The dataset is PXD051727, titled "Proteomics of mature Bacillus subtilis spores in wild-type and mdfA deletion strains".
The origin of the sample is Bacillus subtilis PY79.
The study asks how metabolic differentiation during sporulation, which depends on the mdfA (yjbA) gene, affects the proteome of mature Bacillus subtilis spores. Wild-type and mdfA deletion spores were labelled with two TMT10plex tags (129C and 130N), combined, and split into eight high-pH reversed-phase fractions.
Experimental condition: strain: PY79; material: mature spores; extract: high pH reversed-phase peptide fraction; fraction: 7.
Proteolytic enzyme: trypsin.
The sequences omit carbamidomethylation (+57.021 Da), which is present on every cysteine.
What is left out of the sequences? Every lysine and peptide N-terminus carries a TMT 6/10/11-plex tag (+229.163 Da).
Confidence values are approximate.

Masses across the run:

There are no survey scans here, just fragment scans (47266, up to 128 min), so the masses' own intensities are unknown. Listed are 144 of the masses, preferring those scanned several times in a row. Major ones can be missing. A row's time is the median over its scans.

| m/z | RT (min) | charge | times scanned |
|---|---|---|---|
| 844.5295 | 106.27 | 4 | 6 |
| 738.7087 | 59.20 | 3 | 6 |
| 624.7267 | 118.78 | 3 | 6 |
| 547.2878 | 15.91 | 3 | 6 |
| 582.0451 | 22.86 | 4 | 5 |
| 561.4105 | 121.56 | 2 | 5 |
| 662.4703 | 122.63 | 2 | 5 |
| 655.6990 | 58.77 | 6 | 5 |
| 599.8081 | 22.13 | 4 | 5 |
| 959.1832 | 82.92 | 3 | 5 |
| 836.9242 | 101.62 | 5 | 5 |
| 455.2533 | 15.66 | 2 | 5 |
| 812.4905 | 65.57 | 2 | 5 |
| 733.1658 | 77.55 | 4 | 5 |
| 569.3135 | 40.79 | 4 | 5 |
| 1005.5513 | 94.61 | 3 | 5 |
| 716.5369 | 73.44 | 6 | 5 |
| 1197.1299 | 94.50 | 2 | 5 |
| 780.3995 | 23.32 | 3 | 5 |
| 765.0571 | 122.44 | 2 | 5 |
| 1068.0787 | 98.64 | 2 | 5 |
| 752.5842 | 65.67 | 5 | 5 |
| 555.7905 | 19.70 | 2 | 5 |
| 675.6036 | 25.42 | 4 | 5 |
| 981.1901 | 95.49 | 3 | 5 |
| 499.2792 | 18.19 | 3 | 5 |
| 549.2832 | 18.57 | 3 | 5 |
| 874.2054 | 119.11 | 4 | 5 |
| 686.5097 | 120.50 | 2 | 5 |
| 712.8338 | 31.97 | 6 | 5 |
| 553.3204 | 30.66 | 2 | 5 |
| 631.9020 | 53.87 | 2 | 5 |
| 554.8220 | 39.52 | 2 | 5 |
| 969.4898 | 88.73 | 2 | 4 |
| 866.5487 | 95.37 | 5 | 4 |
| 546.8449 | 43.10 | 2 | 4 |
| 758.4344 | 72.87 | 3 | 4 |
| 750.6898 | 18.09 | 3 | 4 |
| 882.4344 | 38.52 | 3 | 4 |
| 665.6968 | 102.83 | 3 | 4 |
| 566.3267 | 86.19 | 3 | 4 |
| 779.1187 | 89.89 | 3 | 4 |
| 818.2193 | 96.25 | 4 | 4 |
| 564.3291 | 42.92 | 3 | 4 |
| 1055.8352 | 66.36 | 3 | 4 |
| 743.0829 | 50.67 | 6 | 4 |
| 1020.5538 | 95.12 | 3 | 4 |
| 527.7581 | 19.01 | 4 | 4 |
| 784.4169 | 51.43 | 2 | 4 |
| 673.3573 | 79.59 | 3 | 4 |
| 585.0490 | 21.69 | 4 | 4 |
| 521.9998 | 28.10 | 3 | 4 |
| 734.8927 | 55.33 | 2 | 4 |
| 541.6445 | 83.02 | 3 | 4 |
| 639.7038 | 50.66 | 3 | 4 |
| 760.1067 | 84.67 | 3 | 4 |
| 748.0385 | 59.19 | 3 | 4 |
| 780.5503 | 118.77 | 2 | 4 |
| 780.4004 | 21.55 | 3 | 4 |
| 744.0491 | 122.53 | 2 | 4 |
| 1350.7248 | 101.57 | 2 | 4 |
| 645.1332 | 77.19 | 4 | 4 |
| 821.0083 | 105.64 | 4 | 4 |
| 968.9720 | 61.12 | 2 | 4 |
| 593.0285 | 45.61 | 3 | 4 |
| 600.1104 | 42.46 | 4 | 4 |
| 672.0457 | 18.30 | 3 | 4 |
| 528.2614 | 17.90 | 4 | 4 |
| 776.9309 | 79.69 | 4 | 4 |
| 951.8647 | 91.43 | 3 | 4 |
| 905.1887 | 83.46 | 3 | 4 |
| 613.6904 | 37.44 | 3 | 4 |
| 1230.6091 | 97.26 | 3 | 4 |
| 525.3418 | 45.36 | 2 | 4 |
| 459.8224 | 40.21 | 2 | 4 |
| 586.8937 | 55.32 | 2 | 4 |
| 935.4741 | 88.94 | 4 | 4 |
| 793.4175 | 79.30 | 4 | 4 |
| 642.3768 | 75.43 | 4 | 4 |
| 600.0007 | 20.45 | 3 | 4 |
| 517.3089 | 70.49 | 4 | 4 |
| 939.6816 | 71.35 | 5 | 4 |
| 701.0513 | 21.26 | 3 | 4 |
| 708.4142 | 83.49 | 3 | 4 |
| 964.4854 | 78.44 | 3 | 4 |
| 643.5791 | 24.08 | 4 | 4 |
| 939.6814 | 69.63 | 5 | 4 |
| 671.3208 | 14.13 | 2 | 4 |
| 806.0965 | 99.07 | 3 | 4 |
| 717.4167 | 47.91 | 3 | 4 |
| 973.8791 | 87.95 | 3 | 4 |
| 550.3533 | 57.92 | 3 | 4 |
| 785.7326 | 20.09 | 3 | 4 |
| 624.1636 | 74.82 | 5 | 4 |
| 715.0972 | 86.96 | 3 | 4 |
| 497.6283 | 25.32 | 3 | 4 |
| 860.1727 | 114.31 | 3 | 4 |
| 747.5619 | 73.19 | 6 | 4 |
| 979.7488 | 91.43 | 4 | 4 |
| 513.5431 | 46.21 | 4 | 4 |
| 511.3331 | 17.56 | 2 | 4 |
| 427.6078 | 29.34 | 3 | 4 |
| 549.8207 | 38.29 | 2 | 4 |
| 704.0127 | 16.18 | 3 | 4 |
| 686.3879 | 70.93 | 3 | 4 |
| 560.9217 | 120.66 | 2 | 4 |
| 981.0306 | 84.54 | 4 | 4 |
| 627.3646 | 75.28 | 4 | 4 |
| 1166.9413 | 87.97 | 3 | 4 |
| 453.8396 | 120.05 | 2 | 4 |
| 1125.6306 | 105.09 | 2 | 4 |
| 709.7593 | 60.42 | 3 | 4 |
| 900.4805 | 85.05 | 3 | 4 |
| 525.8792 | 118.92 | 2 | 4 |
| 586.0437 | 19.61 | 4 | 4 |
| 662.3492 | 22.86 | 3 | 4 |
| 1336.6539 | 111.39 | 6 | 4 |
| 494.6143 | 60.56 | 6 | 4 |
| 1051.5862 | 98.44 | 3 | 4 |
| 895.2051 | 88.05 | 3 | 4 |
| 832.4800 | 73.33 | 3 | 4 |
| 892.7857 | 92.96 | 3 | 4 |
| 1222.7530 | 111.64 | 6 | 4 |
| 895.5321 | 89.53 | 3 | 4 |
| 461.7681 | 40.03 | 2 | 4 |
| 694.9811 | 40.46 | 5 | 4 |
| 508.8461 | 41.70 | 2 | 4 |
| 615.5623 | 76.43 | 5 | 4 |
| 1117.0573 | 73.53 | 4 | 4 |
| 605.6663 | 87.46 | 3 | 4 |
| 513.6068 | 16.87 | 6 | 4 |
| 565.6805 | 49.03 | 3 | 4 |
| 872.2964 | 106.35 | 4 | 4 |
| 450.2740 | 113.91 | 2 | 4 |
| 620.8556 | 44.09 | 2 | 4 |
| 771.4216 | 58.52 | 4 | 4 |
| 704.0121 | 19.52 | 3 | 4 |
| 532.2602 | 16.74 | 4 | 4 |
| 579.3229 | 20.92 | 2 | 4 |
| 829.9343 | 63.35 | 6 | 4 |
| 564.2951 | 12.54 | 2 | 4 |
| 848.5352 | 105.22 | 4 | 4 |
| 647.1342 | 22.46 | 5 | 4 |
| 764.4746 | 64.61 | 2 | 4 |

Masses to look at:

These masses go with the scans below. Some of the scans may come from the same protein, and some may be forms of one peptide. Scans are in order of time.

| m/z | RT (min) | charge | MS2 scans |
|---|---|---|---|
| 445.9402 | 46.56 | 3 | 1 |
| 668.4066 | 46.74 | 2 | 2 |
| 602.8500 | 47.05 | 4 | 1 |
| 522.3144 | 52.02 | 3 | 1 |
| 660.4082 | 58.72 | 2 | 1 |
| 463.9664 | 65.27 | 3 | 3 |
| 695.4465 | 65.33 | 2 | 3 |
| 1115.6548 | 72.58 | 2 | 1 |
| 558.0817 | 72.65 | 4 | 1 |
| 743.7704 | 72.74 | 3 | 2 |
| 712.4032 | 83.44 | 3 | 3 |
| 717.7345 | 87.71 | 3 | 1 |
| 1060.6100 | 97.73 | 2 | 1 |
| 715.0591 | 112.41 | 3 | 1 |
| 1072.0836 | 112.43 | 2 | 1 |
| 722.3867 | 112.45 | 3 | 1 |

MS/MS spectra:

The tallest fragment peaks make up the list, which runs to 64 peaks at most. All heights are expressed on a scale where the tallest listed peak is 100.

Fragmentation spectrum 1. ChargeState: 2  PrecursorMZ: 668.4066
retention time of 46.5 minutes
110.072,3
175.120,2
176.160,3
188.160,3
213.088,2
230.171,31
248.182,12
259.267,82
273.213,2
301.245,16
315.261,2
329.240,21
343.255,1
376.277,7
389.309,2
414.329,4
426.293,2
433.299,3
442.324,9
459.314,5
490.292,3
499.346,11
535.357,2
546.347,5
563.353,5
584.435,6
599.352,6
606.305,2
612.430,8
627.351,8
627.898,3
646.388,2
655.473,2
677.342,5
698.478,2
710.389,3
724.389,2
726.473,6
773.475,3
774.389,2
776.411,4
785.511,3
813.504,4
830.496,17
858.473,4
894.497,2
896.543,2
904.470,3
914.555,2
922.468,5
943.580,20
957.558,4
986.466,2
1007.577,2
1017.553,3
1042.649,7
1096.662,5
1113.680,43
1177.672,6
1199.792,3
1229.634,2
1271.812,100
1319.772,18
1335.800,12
Interpretation: VIGINSM[+15.9949]K (prob. 0.99)
From: Uncharacterized serine protease YyxA (yyxA, P39668)
Peak labels: 376.277 [y1 +K]; 724.389 [y4 +NSM[+15.9949]]; 894.497 [y6 +GI]; 1007.577 [y7 +I]; 329.240 [b1 +V]; 442.324 [b2 +I]; 499.346 [b3 +G]; 612.430 [b4 +I]; 726.473 [b5 +N]; 813.504 [b6 +S]; 459.314 [y2-CH4SO]; 546.347 [y3-CH4SO]; 773.475 [y5-CH4SO]; 830.496 [y6-CH4SO]; 943.580 [y7-CH4SO]; 896.543 [b7-CH4SO]; 301.245 [a1]; 414.329 [a2]; 584.435 [a4]; 698.478 [a5]; 785.511 [a6]; 230.171 [cleaved tag]

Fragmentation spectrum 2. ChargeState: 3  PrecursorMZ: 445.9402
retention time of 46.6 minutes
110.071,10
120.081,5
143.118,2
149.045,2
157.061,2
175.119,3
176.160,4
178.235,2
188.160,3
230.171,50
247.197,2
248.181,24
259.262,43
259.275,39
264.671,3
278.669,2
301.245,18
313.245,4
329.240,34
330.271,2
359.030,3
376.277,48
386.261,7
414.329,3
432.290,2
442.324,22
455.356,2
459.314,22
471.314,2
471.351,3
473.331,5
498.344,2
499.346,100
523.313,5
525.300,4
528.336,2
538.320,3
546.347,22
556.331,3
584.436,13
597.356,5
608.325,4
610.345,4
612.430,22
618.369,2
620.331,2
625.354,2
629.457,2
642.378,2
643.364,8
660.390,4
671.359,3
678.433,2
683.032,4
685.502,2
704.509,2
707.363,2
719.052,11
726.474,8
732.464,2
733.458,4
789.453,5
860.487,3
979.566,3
Same neutral mass as scan 1, in a different charge state and at about the same time. Recurring here: scan 1's b1, b2, b3, b4, b5 and y1.
Interpretation: VIGINSM[+15.9949]K (prob. 0.99)
From: Uncharacterized serine protease YyxA (yyxA, P39668)
Peak labels: 376.277 [y1 +K]; 523.313 [y2 +M[+15.9949]]; 610.345 [y3 +S]; 329.240 [b1 +V]; 442.324 [b2 +I]; 499.346 [b3 +G]; 612.430 [b4 +I]; 726.474 [b5 +N]; 459.314 [y2-CH4SO]; 546.347 [y3-CH4SO]; 660.390 [y4-CH4SO]; 707.363 [y4-NH3]; 301.245 [a1]; 414.329 [a2]; 471.351 [a3]; 584.436 [a4]; 230.171 [cleaved tag]

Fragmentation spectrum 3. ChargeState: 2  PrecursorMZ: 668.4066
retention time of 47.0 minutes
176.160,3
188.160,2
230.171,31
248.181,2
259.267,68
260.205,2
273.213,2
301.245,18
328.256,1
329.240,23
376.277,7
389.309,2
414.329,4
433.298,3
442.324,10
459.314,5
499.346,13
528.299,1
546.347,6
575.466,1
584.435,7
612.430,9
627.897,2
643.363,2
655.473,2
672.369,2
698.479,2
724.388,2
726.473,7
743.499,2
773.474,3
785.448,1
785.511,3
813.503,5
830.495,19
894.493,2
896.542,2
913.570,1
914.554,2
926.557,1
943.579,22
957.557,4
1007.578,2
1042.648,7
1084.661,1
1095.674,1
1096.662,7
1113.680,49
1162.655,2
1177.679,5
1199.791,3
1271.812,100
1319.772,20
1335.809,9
Same precursor as scan 1. Recurring here: that scan's b3, b4, b5, b6, y1, y4, y6 and y7.
Interpretation: VIGINSM[+15.9949]K (prob. 0.99)
From: Uncharacterized serine protease YyxA (yyxA, P39668)
Peak labels: 376.277 [y1 +K]; 724.388 [y4 +NSM[+15.9949]]; 894.493 [y6 +GI]; 1007.578 [y7 +I]; 329.240 [b1 +V]; 442.324 [b2 +I]; 499.346 [b3 +G]; 612.430 [b4 +I]; 726.473 [b5 +N]; 813.503 [b6 +S]; 459.314 [y2-CH4SO]; 546.347 [y3-CH4SO]; 773.474 [y5-CH4SO]; 830.495 [y6-CH4SO]; 943.579 [y7-CH4SO]; 896.542 [b7-CH4SO]; 301.245 [a1]; 414.329 [a2]; 584.435 [a4]; 698.479 [a5]; 785.511 [a6]; 1335.809 [p]; 230.171 [cleaved tag]

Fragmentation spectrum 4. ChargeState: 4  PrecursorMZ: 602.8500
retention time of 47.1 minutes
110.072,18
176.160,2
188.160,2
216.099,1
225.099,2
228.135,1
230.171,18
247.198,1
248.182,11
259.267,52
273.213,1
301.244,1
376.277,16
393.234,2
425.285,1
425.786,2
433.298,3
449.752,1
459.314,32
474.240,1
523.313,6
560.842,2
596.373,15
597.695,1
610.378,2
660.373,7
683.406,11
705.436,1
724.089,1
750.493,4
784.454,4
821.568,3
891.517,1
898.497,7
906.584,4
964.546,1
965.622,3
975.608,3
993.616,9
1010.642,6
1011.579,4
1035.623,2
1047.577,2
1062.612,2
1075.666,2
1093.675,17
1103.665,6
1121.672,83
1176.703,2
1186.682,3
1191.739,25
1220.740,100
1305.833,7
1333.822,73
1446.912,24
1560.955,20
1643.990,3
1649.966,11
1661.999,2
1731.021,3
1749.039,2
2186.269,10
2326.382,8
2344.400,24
Interpretation: YKVGSQVIINTSHM[+15.9949]K (prob. 0.90)
From: Uncharacterized protein YdhK (ydhK, O05503)
Peak labels: 376.277 [y1 +K]; 523.313 [y2 +M[+15.9949]]; 660.373 [y3 +H]; 393.234 [b1 +Y]; 750.493 [b2 +K]; 425.285 [b3²⁺ +V]; 906.584 [b4 +G]; 993.616 [b5 +S]; 1121.672 [b6 +Q]; 1220.740 [b7 +V]; 1333.822 [b8 +I]; 1446.912 [b9 +I]; 1560.955 [b10 +N]; 1661.999 [b11 +T]; 1749.039 [b12 +S]; 459.314 [y2-CH4SO]; 596.373 [y3-CH4SO]; 683.406 [y4-CH4SO]; 784.454 [y5-CH4SO]; 898.497 [y6-CH4SO]; 1011.579 [y7-CH4SO]; 975.608 [b5-H2O]; 1103.665 [b6-H2O]; 1643.990 [b11-H2O]; 1731.021 [b12-H2O]; 821.568 [a3]; 965.622 [a5]; 1093.675 [a6]; 1305.833 [a8]; 216.099 [int(SQ)]; 225.099 [int(SH)]; 228.135 [int(QV)]; 110.072 [Imm-H]; 230.171 [cleaved tag]

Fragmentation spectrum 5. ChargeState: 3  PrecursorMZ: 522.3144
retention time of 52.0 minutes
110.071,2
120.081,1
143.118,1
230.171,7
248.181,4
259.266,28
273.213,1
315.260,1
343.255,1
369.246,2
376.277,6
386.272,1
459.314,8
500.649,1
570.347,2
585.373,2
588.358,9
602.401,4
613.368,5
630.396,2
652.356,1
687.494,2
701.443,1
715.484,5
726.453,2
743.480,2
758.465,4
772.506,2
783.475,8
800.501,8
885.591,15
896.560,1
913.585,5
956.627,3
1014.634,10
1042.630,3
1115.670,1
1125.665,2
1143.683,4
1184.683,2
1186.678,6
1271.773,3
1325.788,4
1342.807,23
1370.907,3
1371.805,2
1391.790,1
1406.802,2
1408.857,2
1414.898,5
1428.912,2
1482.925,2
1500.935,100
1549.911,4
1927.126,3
Interpretation: RPFLGIEM[+15.9949]K (prob. 0.99)
From: Uncharacterized serine protease YyxA (yyxA, P39668)
Peak labels: 376.277 [y1 +K]; 652.356 [y3 +EM[+15.9949]]; 386.272 [b1 +R]; 630.396 [b3 +PF]; 743.480 [b4 +L]; 800.501 [b5 +G]; 913.585 [b6 +I]; 1042.630 [b7 +E]; 459.314 [y2-CH4SO]; 588.358 [y3-CH4SO]; 701.443 [y4-CH4SO]; 758.465 [y5-CH4SO]; 1115.670 [y8-CH4SO]; 613.368 [b3-NH3]; 726.453 [b4-NH3]; 783.475 [b5-NH3]; 896.560 [b6-NH3]; 1125.665 [b8-CH4SO]; 602.401 [a3]; 715.484 [a4]; 772.506 [a5]; 885.591 [a6]; 1014.634 [a7]; 120.081 [Imm-F]; 230.171 [cleaved tag]

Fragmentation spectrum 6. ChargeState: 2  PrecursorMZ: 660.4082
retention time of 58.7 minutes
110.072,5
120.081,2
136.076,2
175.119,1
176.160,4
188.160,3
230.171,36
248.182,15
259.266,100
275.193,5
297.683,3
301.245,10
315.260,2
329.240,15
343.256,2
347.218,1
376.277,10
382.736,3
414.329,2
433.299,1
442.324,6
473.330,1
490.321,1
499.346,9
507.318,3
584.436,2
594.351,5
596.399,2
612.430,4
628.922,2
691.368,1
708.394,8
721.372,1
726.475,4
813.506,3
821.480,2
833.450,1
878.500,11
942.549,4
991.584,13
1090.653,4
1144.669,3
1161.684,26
Against scan 1, the neutral mass is about 16.00 Da lighter. Shared peaks include that scan's b1, b2, b3, b4, b5, b6 and y1. Shifted by that mass: that scan's y4 to 708.394, y6 to 878.500, y7 to 991.584.
Interpretation: VIGINSMK (prob. 0.99)
From: Uncharacterized serine protease YyxA (yyxA, P39668)
Peak labels: 376.277 [y1 +K]; 507.318 [y2 +M]; 594.351 [y3 +S]; 708.394 [y4 +N]; 821.480 [y5 +I]; 878.500 [y6 +G]; 991.584 [y7 +I]; 329.240 [b1 +V]; 442.324 [b2 +I]; 499.346 [b3 +G]; 612.430 [b4 +I]; 726.475 [b5 +N]; 813.506 [b6 +S]; 691.368 [y4-NH3]; 301.245 [a1]; 414.329 [a2]; 584.436 [a4]; 230.171 [cleaved tag]

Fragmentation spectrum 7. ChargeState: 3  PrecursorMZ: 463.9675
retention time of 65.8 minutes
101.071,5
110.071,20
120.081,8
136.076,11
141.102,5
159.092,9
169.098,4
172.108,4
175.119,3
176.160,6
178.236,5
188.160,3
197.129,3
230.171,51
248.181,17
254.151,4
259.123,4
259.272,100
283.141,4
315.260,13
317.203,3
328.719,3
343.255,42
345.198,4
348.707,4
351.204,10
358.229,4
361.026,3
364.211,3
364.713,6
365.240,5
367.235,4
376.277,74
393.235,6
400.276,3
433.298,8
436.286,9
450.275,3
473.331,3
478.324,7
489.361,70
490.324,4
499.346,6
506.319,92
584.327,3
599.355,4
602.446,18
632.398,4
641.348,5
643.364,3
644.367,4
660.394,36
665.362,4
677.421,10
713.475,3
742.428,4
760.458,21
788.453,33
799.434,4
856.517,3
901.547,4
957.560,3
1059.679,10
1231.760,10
Interpretation: IYPGQIIK (prob. 0.99)
From: Uncharacterized protein YkzQ (ykzQ, C0H403)
Peak labels: 376.277 [y1 +K]; 489.361 [y2 +I]; 602.446 [y3 +I]; 343.255 [b1 +I]; 506.319 [b2 +Y]; 660.394 [b4 +PG]; 788.453 [b5 +Q]; 713.475 [y4-NH3]; 315.260 [a1]; 478.324 [a2]; 632.398 [a4]; 760.458 [a5]; 283.141 [int(PGQ)]; 101.071 [Imm-Q]; 136.076 [Imm-Y]; 230.171 [cleaved tag]

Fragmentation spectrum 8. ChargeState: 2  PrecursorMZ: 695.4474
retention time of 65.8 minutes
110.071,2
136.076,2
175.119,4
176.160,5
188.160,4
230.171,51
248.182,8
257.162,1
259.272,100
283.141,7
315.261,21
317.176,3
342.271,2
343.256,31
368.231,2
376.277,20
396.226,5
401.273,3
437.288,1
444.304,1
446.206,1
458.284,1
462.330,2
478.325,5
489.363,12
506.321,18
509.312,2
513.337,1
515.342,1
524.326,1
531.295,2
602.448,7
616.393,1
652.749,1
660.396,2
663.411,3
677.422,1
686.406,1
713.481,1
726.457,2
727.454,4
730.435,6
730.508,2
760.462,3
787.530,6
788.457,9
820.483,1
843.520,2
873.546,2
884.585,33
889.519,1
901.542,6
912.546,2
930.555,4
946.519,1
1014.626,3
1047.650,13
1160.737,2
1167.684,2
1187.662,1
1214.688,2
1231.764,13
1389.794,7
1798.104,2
The same neutral mass as scan 7, at another charge and at about the same time. The peaks in common include scan 7's b1, b2, b4, b5, y1, y2 and y3.
Interpretation: IYPGQIIK (prob. 0.99)
From: Uncharacterized protein YkzQ (ykzQ, C0H403)
Peak labels: 376.277 [y1 +K]; 489.363 [y2 +I]; 602.448 [y3 +I]; 730.508 [y4 +Q]; 787.530 [y5 +G]; 884.585 [y6 +P]; 1047.650 [y7 +Y]; 524.326 [y7²⁺]; 343.256 [b1 +I]; 506.321 [b2 +Y]; 660.396 [b4 +PG]; 788.457 [b5 +Q]; 901.542 [b6 +I]; 1014.626 [b7 +I]; 713.481 [y4-NH3]; 315.261 [a1]; 478.325 [a2]; 760.462 [a5]; 873.546 [a6]; 283.141 [int(PGQ)]; 396.226 [int(PGQI)]; 446.206 [int(YPGQ)]; 509.312 [int(PGQII)]; 136.076 [Imm-Y]; 230.171 [cleaved tag]

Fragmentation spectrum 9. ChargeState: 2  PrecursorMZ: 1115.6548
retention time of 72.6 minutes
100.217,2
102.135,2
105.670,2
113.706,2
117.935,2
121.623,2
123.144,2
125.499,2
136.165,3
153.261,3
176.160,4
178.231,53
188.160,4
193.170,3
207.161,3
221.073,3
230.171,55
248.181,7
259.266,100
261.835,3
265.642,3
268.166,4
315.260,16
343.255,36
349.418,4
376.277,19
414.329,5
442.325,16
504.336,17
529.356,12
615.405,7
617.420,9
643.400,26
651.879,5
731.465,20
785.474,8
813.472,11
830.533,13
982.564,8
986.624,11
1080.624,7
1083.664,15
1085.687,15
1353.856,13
Interpretation: IVSNM[+15.9949]SPAVVGVVNIQK with an M+1 precursor (prob. 0.98)
From: Uncharacterized serine protease YyxA (yyxA, P39668)
Peak labels: 376.277 [y1 +K]; 504.336 [y2 +Q]; 617.420 [y3 +I]; 731.465 [y4 +N]; 830.533 [y5 +V]; 986.624 [y7 +GV]; 1085.687 [y8 +V]; 343.255 [b1 +I]; 442.325 [b2 +V]; 529.356 [b3 +S]; 643.400 [b4 +N]; 813.472 [b6-CH4SO]; 1080.624 [b9-CH4SO]; 315.260 [a1]; 414.329 [a2]; 615.405 [a4]; 268.166 [int(PAV)]; 230.171 [cleaved tag]

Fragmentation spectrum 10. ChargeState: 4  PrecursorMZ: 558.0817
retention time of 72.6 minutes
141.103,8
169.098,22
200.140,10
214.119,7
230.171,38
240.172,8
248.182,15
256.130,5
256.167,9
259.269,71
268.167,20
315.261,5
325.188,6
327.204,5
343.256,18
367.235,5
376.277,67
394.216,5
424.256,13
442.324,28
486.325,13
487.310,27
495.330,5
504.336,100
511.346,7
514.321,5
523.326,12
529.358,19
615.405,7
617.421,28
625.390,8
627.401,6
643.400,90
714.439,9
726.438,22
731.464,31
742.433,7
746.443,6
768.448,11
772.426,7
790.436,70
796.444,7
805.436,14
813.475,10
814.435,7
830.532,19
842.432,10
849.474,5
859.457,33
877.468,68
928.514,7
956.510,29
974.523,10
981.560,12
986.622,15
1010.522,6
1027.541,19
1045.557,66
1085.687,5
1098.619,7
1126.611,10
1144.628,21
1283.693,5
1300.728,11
Interpretation: IVSNM[+15.9949]SPAVVGVVNIQK (prob. 0.99)
From: Uncharacterized serine protease YyxA (yyxA, P39668)
Peak labels: 376.277 [y1 +K]; 504.336 [y2 +Q]; 617.421 [y3 +I]; 731.464 [y4 +N]; 830.532 [y5 +V]; 986.622 [y7 +GV]; 1085.687 [y8 +V]; 343.256 [b1 +I]; 442.324 [b2 +V]; 529.358 [b3 +S]; 643.400 [b4 +N]; 790.436 [b5 +M[+15.9949]]; 877.468 [b6 +S]; 974.523 [b7 +P]; 1045.557 [b8 +A]; 1144.628 [b9 +V]; 1300.728 [b11 +VG]; 486.325 [y2-H2O]; 487.310 [y2-NH3]; 714.439 [y4-NH3]; 511.346 [b3-H2O]; 625.390 [b4-H2O]; 726.438 [b5-CH4SO]; 772.426 [b5-H2O]; 813.475 [b6-CH4SO]; 859.457 [b6-H2O]; 956.510 [b7-H2O]; 981.560 [b8-CH4SO]; 1027.541 [b8-H2O]; 1126.611 [b9-H2O]; 1283.693 [b11-NH3]; 315.261 [a1]; 615.405 [a4]; 849.474 [a6]; 141.103 [int(PA-CO)]; 169.098 [int(PA)]; 214.119 [int(VN)]; 256.130 [int(SPA)]; 256.167 [int(VVG)]; 268.167 [int(PAV)]; 327.204 [int(VNI)]; 367.235 [int(PAVV)]; 424.256 [int(PAVVG)]; 523.326 [int(PAVVGV)]; 230.171 [cleaved tag]

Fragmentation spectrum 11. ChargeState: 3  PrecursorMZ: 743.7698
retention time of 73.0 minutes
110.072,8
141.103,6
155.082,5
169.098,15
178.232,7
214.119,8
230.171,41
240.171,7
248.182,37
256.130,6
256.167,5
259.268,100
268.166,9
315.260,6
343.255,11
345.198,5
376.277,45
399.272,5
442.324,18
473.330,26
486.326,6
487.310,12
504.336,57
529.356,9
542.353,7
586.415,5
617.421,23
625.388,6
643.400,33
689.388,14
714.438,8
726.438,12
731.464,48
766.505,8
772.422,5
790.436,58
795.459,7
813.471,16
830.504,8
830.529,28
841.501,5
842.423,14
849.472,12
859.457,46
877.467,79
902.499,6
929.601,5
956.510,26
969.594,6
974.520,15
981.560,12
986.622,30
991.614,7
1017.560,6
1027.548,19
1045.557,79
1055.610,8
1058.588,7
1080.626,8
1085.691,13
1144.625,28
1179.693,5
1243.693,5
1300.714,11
Same neutral mass as scan 10, in a different charge state and at about the same time. The peaks in common include that scan's b11, y1, y2, y3, y4, y5, y7 and y8.
Interpretation: IVSNM[+15.9949]SPAVVGVVNIQK (prob. 0.99)
From: Uncharacterized serine protease YyxA (yyxA, P39668)
Peak labels: 376.277 [y1 +K]; 504.336 [y2 +Q]; 617.421 [y3 +I]; 731.464 [y4 +N]; 830.529 [y5 +V]; 929.601 [y6 +V]; 986.622 [y7 +G]; 1085.691 [y8 +V]; 343.255 [b1 +I]; 442.324 [b2 +V]; 529.356 [b3 +S]; 643.400 [b4 +N]; 790.436 [b5 +M[+15.9949]]; 877.467 [b6 +S]; 974.520 [b7 +P]; 1045.557 [b8 +A]; 1144.625 [b9 +V]; 1243.693 [b10 +V]; 1300.714 [b11 +G]; 486.326 [y2-H2O]; 487.310 [y2-NH3]; 714.438 [y4-NH3]; 969.594 [y7-NH3]; 625.388 [b4-H2O]; 726.438 [b5-CH4SO]; 772.422 [b5-H2O]; 813.471 [b6-CH4SO]; 859.457 [b6-H2O]; 956.510 [b7-H2O]; 981.560 [b8-CH4SO]; 1027.548 [b8-H2O]; 1080.626 [b9-CH4SO]; 1179.693 [b10-CH4SO]; 315.260 [a1]; 849.472 [a6]; 1017.560 [a8]; 141.103 [int(PA-CO)]; 169.098 [int(PA)]; 214.119 [int(VN)]; 256.130 [int(SPA)]; 256.167 [int(VVG)]; 268.166 [int(PAV)]; 230.171 [cleaved tag]

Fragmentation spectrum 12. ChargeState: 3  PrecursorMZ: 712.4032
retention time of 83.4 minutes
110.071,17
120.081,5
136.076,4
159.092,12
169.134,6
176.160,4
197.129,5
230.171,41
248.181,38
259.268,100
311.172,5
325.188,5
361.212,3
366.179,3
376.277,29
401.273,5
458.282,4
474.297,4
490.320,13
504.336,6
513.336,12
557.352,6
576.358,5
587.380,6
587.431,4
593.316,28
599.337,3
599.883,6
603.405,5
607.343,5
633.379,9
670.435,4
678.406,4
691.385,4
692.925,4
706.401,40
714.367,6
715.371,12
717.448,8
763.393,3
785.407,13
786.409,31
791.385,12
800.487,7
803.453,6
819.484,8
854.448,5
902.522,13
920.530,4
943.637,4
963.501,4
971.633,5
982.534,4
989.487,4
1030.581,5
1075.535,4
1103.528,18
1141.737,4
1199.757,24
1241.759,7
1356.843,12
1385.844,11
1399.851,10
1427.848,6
Interpretation: SFEIPVQQLM[+15.9949]NLNK (prob. 0.99)
From: Uncharacterized protein YkzQ (ykzQ, C0H403)
Peak labels: 376.277 [y1 +K]; 490.320 [y2 +N]; 603.405 [y3 +L]; 717.448 [y4 +N]; 593.316 [b3 +SFE]; 706.401 [b4 +I]; 803.453 [b5 +P]; 902.522 [b6 +V]; 1030.581 [b7 +Q]; 800.487 [y5-CH4SO]; 678.406 [a4]; 325.188 [int(PVQ)]; 120.081 [Imm-F]; 230.171 [cleaved tag]

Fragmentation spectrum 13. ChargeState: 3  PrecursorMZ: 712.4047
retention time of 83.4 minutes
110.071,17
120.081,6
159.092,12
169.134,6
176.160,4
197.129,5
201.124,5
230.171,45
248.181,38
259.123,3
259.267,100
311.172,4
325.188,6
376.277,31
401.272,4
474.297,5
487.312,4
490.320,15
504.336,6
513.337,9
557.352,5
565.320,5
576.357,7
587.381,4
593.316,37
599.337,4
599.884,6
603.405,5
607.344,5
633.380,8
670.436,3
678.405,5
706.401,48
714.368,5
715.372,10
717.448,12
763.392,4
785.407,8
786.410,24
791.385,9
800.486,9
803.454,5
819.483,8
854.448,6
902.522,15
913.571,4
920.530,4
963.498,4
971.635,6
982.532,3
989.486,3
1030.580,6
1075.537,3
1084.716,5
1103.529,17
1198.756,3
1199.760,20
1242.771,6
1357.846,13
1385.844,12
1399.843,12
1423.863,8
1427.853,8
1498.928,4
Same precursor as scan 12 and at about the same time. Shared peaks include scan 12's b4, b5, b6, b7, y1, y2, y3 and y4.
Interpretation: SFEIPVQQLM[+15.9949]NLNK (prob. 0.99)
From: Uncharacterized protein YkzQ (ykzQ, C0H403)
Peak labels: 376.277 [y1 +K]; 490.320 [y2 +N]; 603.405 [y3 +L]; 717.448 [y4 +N]; 593.316 [b3 +SFE]; 706.401 [b4 +I]; 803.454 [b5 +P]; 902.522 [b6 +V]; 1030.580 [b7 +Q]; 800.486 [y5-CH4SO]; 913.571 [y6-CH4SO]; 565.320 [a3]; 678.405 [a4]; 325.188 [int(PVQ)]; 120.081 [Imm-F]; 230.171 [cleaved tag]

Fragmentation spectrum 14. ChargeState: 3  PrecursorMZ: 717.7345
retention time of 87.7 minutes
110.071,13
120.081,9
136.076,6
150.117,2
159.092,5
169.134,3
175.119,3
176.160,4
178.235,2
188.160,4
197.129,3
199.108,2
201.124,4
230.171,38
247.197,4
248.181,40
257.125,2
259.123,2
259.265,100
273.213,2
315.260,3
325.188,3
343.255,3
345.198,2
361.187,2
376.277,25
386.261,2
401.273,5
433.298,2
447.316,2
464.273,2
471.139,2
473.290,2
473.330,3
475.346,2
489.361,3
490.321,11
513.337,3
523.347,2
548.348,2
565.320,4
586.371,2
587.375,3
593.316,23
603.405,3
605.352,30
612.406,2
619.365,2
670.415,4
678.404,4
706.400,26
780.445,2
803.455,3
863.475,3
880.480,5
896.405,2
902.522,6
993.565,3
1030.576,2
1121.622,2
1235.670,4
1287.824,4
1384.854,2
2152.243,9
Relative to scan 13, this peptide measures about 15.99 Da heavier. The peaks in common include scan 13's b3, b4, b5, b6, b7, y1, y2 and y3.
Interpretation: SFEIPVQQLM[+31.9898]NLNK (prob. 0.90)
From: Uncharacterized protein YkzQ (ykzQ, C0H403)
Peak labels: 376.277 [y1 +K]; 490.321 [y2 +N]; 603.405 [y3 +L]; 880.480 [y5 +M[+31.9898]N]; 993.565 [y6 +L]; 1121.622 [y7 +Q]; 464.273 [b2 +SF]; 593.316 [b3 +E]; 706.400 [b4 +I]; 803.455 [b5 +P]; 902.522 [b6 +V]; 1030.576 [b7 +Q]; 473.290 [y2-NH3]; 565.320 [a3]; 678.404 [a4]; 325.188 [int(PVQ)]; 120.081 [Imm-F]; 230.171 [cleaved tag]

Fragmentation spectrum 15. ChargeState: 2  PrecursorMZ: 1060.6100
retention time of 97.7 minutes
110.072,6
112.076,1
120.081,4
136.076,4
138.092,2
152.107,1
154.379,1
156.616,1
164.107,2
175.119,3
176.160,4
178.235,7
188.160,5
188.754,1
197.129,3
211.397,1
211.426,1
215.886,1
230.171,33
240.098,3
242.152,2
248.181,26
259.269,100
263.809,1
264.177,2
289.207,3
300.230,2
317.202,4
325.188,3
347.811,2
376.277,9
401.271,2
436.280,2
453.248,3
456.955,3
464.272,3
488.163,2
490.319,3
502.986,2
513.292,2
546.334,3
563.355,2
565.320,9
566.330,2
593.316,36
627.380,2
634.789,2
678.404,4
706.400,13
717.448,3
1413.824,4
Interpretation: SFEIPVQQLMNLNK with an M+1 precursor (prob. 0.99)
From: Uncharacterized protein YkzQ (ykzQ, C0H403)
Peak labels: 376.277 [y1 +K]; 490.319 [y2 +N]; 717.448 [y4 +NL]; 1413.824 [y10]; 317.202 [b1 +S]; 464.272 [b2 +F]; 593.316 [b3 +E]; 706.400 [b4 +I]; 289.207 [a1]; 436.280 [a2]; 565.320 [a3]; 678.404 [a4]; 325.188 [int(PVQ)]; 453.248 [int(PVQQ)]; 566.330 [int(PVQQL)]; 120.081 [Imm-F]; 230.171 [cleaved tag]

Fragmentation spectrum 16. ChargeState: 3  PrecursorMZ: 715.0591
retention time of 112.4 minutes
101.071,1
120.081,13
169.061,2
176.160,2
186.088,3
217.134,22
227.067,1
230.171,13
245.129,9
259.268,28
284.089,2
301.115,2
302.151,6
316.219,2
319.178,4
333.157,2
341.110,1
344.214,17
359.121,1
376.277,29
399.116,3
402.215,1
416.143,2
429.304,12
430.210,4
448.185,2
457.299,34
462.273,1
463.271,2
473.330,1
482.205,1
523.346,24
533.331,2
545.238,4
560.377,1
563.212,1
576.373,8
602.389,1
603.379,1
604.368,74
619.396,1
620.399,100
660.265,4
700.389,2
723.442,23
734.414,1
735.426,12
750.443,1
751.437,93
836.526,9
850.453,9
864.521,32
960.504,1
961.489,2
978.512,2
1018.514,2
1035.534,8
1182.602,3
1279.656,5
Interpretation: NIFFIPFGQDDPFK (prob. 0.99)
From: Dipicolinate synthase subunit B (dpaB, Q04810)
Peak labels: 376.277 [y1 +K]; 523.346 [y2 +F]; 620.399 [y3 +P]; 735.426 [y4 +D]; 850.453 [y5 +D]; 978.512 [y6 +Q]; 1035.534 [y7 +G]; 1182.602 [y8 +F]; 1279.656 [y9 +P]; 344.214 [b1 +N]; 457.299 [b2 +I]; 604.368 [b3 +F]; 751.437 [b4 +F]; 864.521 [b5 +I]; 602.389 [y3-H2O]; 960.504 [y6-H2O]; 961.489 [y6-NH3]; 1018.514 [y7-NH3]; 734.414 [b4-NH3]; 316.219 [a1]; 429.304 [a2]; 576.373 [a3]; 723.442 [a4]; 836.526 [a5]; 186.088 [int(GQ)]; 217.134 [int(PF-CO)]; 245.129 [int(PF)]; 301.115 [int(GQD)]; 302.151 [int(PFG)]; 333.157 [int(FGQ)]; 359.121 [int(QDD)]; 416.143 [int(GQDD)]; 430.210 [int(PFGQ)]; 448.185 [int(FGQD)]; 545.238 [int(PFGQD)]; 660.265 [int(PFGQDD)]; 101.071 [Imm-Q]; 120.081 [Imm-F]; 230.171 [cleaved tag]

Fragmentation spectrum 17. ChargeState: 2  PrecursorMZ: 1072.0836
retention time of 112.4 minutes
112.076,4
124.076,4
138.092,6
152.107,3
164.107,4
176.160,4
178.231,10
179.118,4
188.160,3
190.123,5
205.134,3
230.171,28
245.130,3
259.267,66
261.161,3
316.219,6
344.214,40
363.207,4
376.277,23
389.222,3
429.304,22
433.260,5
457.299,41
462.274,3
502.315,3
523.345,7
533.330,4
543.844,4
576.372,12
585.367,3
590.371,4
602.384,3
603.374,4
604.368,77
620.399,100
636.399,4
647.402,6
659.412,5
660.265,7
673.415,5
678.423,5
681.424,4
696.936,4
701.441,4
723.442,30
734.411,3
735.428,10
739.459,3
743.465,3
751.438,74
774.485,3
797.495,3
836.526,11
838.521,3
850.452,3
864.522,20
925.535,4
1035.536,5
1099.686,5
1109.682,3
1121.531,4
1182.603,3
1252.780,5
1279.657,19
Same neutral mass as scan 16, in a different charge state and at about the same time. Recurring here: scan 16's y1, y2, y3, y4, y5, y7, y8 and y9.
Interpretation: NIFFIPFGQDDPFK (prob. 0.99)
From: Dipicolinate synthase subunit B (dpaB, Q04810)
Peak labels: 376.277 [y1 +K]; 523.345 [y2 +F]; 620.399 [y3 +P]; 735.428 [y4 +D]; 850.452 [y5 +D]; 1035.536 [y7 +GQ]; 1182.603 [y8 +F]; 1279.657 [y9 +P]; 344.214 [b1 +N]; 457.299 [b2 +I]; 604.368 [b3 +F]; 751.438 [b4 +F]; 864.522 [b5 +I]; 602.384 [y3-H2O]; 603.374 [y3-NH3]; 734.411 [b4-NH3]; 316.219 [a1]; 429.304 [a2]; 576.372 [a3]; 723.442 [a4]; 836.526 [a5]; 245.130 [int(PF)]; 261.161 [int(IF)]; 660.265 [int(PFGQDD)]; 230.171 [cleaved tag]

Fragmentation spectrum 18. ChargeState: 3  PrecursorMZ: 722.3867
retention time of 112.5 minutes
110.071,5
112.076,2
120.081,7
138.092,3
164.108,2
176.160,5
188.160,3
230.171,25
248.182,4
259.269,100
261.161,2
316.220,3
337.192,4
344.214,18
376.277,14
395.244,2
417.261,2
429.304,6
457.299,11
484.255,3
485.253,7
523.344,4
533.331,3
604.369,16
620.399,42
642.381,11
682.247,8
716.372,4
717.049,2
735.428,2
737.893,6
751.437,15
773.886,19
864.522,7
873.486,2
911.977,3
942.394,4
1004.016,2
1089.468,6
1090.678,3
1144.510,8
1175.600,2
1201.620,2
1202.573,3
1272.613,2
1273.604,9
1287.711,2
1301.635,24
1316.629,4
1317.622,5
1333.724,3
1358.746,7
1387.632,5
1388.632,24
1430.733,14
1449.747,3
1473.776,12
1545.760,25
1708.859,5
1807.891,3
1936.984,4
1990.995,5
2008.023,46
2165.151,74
Compared with scan 16, the neutral mass is about 21.98 Da heavier. Recurring here: that scan's b2, b3, b4, b5, y1, y2, y3 and y4. Moved by the same mass: scan 16's y9 to 1301.635.
Interpretation: NIFFIPFGQDDPFK, carrying a sodium ion in place of a proton (+21.982 Da) at an undetermined site (prob. 0.90)
From: Dipicolinate synthase subunit B (dpaB, Q04810)
Peak labels: 376.277 [y1 +K]; 523.344 [y2 +F]; 620.399 [y3 +P]; 735.428 [y4 +D]; 1301.635 [y9]; 1708.859 [y12 +FFI]; 344.214 [b1 +N]; 457.299 [b2 +I]; 604.369 [b3 +F]; 751.437 [b4 +F]; 864.522 [b5 +I]; 1430.733 [b10]; 1545.760 [b11 +D]; 316.220 [a1]; 429.304 [a2]; 2165.151 [p]; 682.247 [int(PFGQD[+21.9819]D)]; 120.081 [Imm-F]; 230.171 [cleaved tag]

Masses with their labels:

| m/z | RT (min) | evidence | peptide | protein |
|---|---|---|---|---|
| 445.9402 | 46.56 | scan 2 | VIGINSM[+15.9949]K | yyxA |
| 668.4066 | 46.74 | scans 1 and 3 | VIGINSM[+15.9949]K | yyxA |
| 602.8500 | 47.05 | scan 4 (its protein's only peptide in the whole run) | YKVGSQVIINTSHM[+15.9949]K | ydhK (rests on one peptide) |
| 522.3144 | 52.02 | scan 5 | RPFLGIEM[+15.9949]K | yyxA |
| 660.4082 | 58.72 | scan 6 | VIGINSMK | yyxA |
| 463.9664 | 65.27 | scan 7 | IYPGQIIK | ykzQ |
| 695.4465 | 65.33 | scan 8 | IYPGQIIK | ykzQ |
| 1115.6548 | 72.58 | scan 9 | IVSNM[+15.9949]SPAVVGVVNIQK with an M+1 precursor | yyxA |
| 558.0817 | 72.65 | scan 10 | IVSNM[+15.9949]SPAVVGVVNIQK | yyxA |
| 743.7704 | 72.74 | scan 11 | IVSNM[+15.9949]SPAVVGVVNIQK | yyxA |
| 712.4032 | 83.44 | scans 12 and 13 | SFEIPVQQLM[+15.9949]NLNK | ykzQ |
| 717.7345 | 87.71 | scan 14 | SFEIPVQQLM[+31.9898]NLNK | ykzQ |
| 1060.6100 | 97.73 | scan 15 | SFEIPVQQLMNLNK with an M+1 precursor | ykzQ |
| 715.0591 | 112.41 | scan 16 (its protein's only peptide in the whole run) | NIFFIPFGQDDPFK | dpaB (rests on one peptide) |
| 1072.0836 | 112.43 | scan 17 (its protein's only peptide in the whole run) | NIFFIPFGQDDPFK | dpaB (rests on one peptide) |
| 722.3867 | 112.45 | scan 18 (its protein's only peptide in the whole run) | NIFFIPFGQDDPFK and a sodium ion in place of a proton (+21.982 Da), position not fixed by the fragments | dpaB (rests on one peptide) |

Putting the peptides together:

- Scans 1, 2, 3, 5, 6, 9, 10 and 11: 3 peptides of Uncharacterized serine protease YyxA (yyxA, P39668). These scans cover residues 81-97, 254-261 and 294-302 of its 400 residues.
- Scans 7, 8, 12, 13, 14 and 15: 2 peptides of Uncharacterized protein YkzQ (ykzQ, C0H403). These scans cover residues 45-58 and 64-71 of its 75 residues.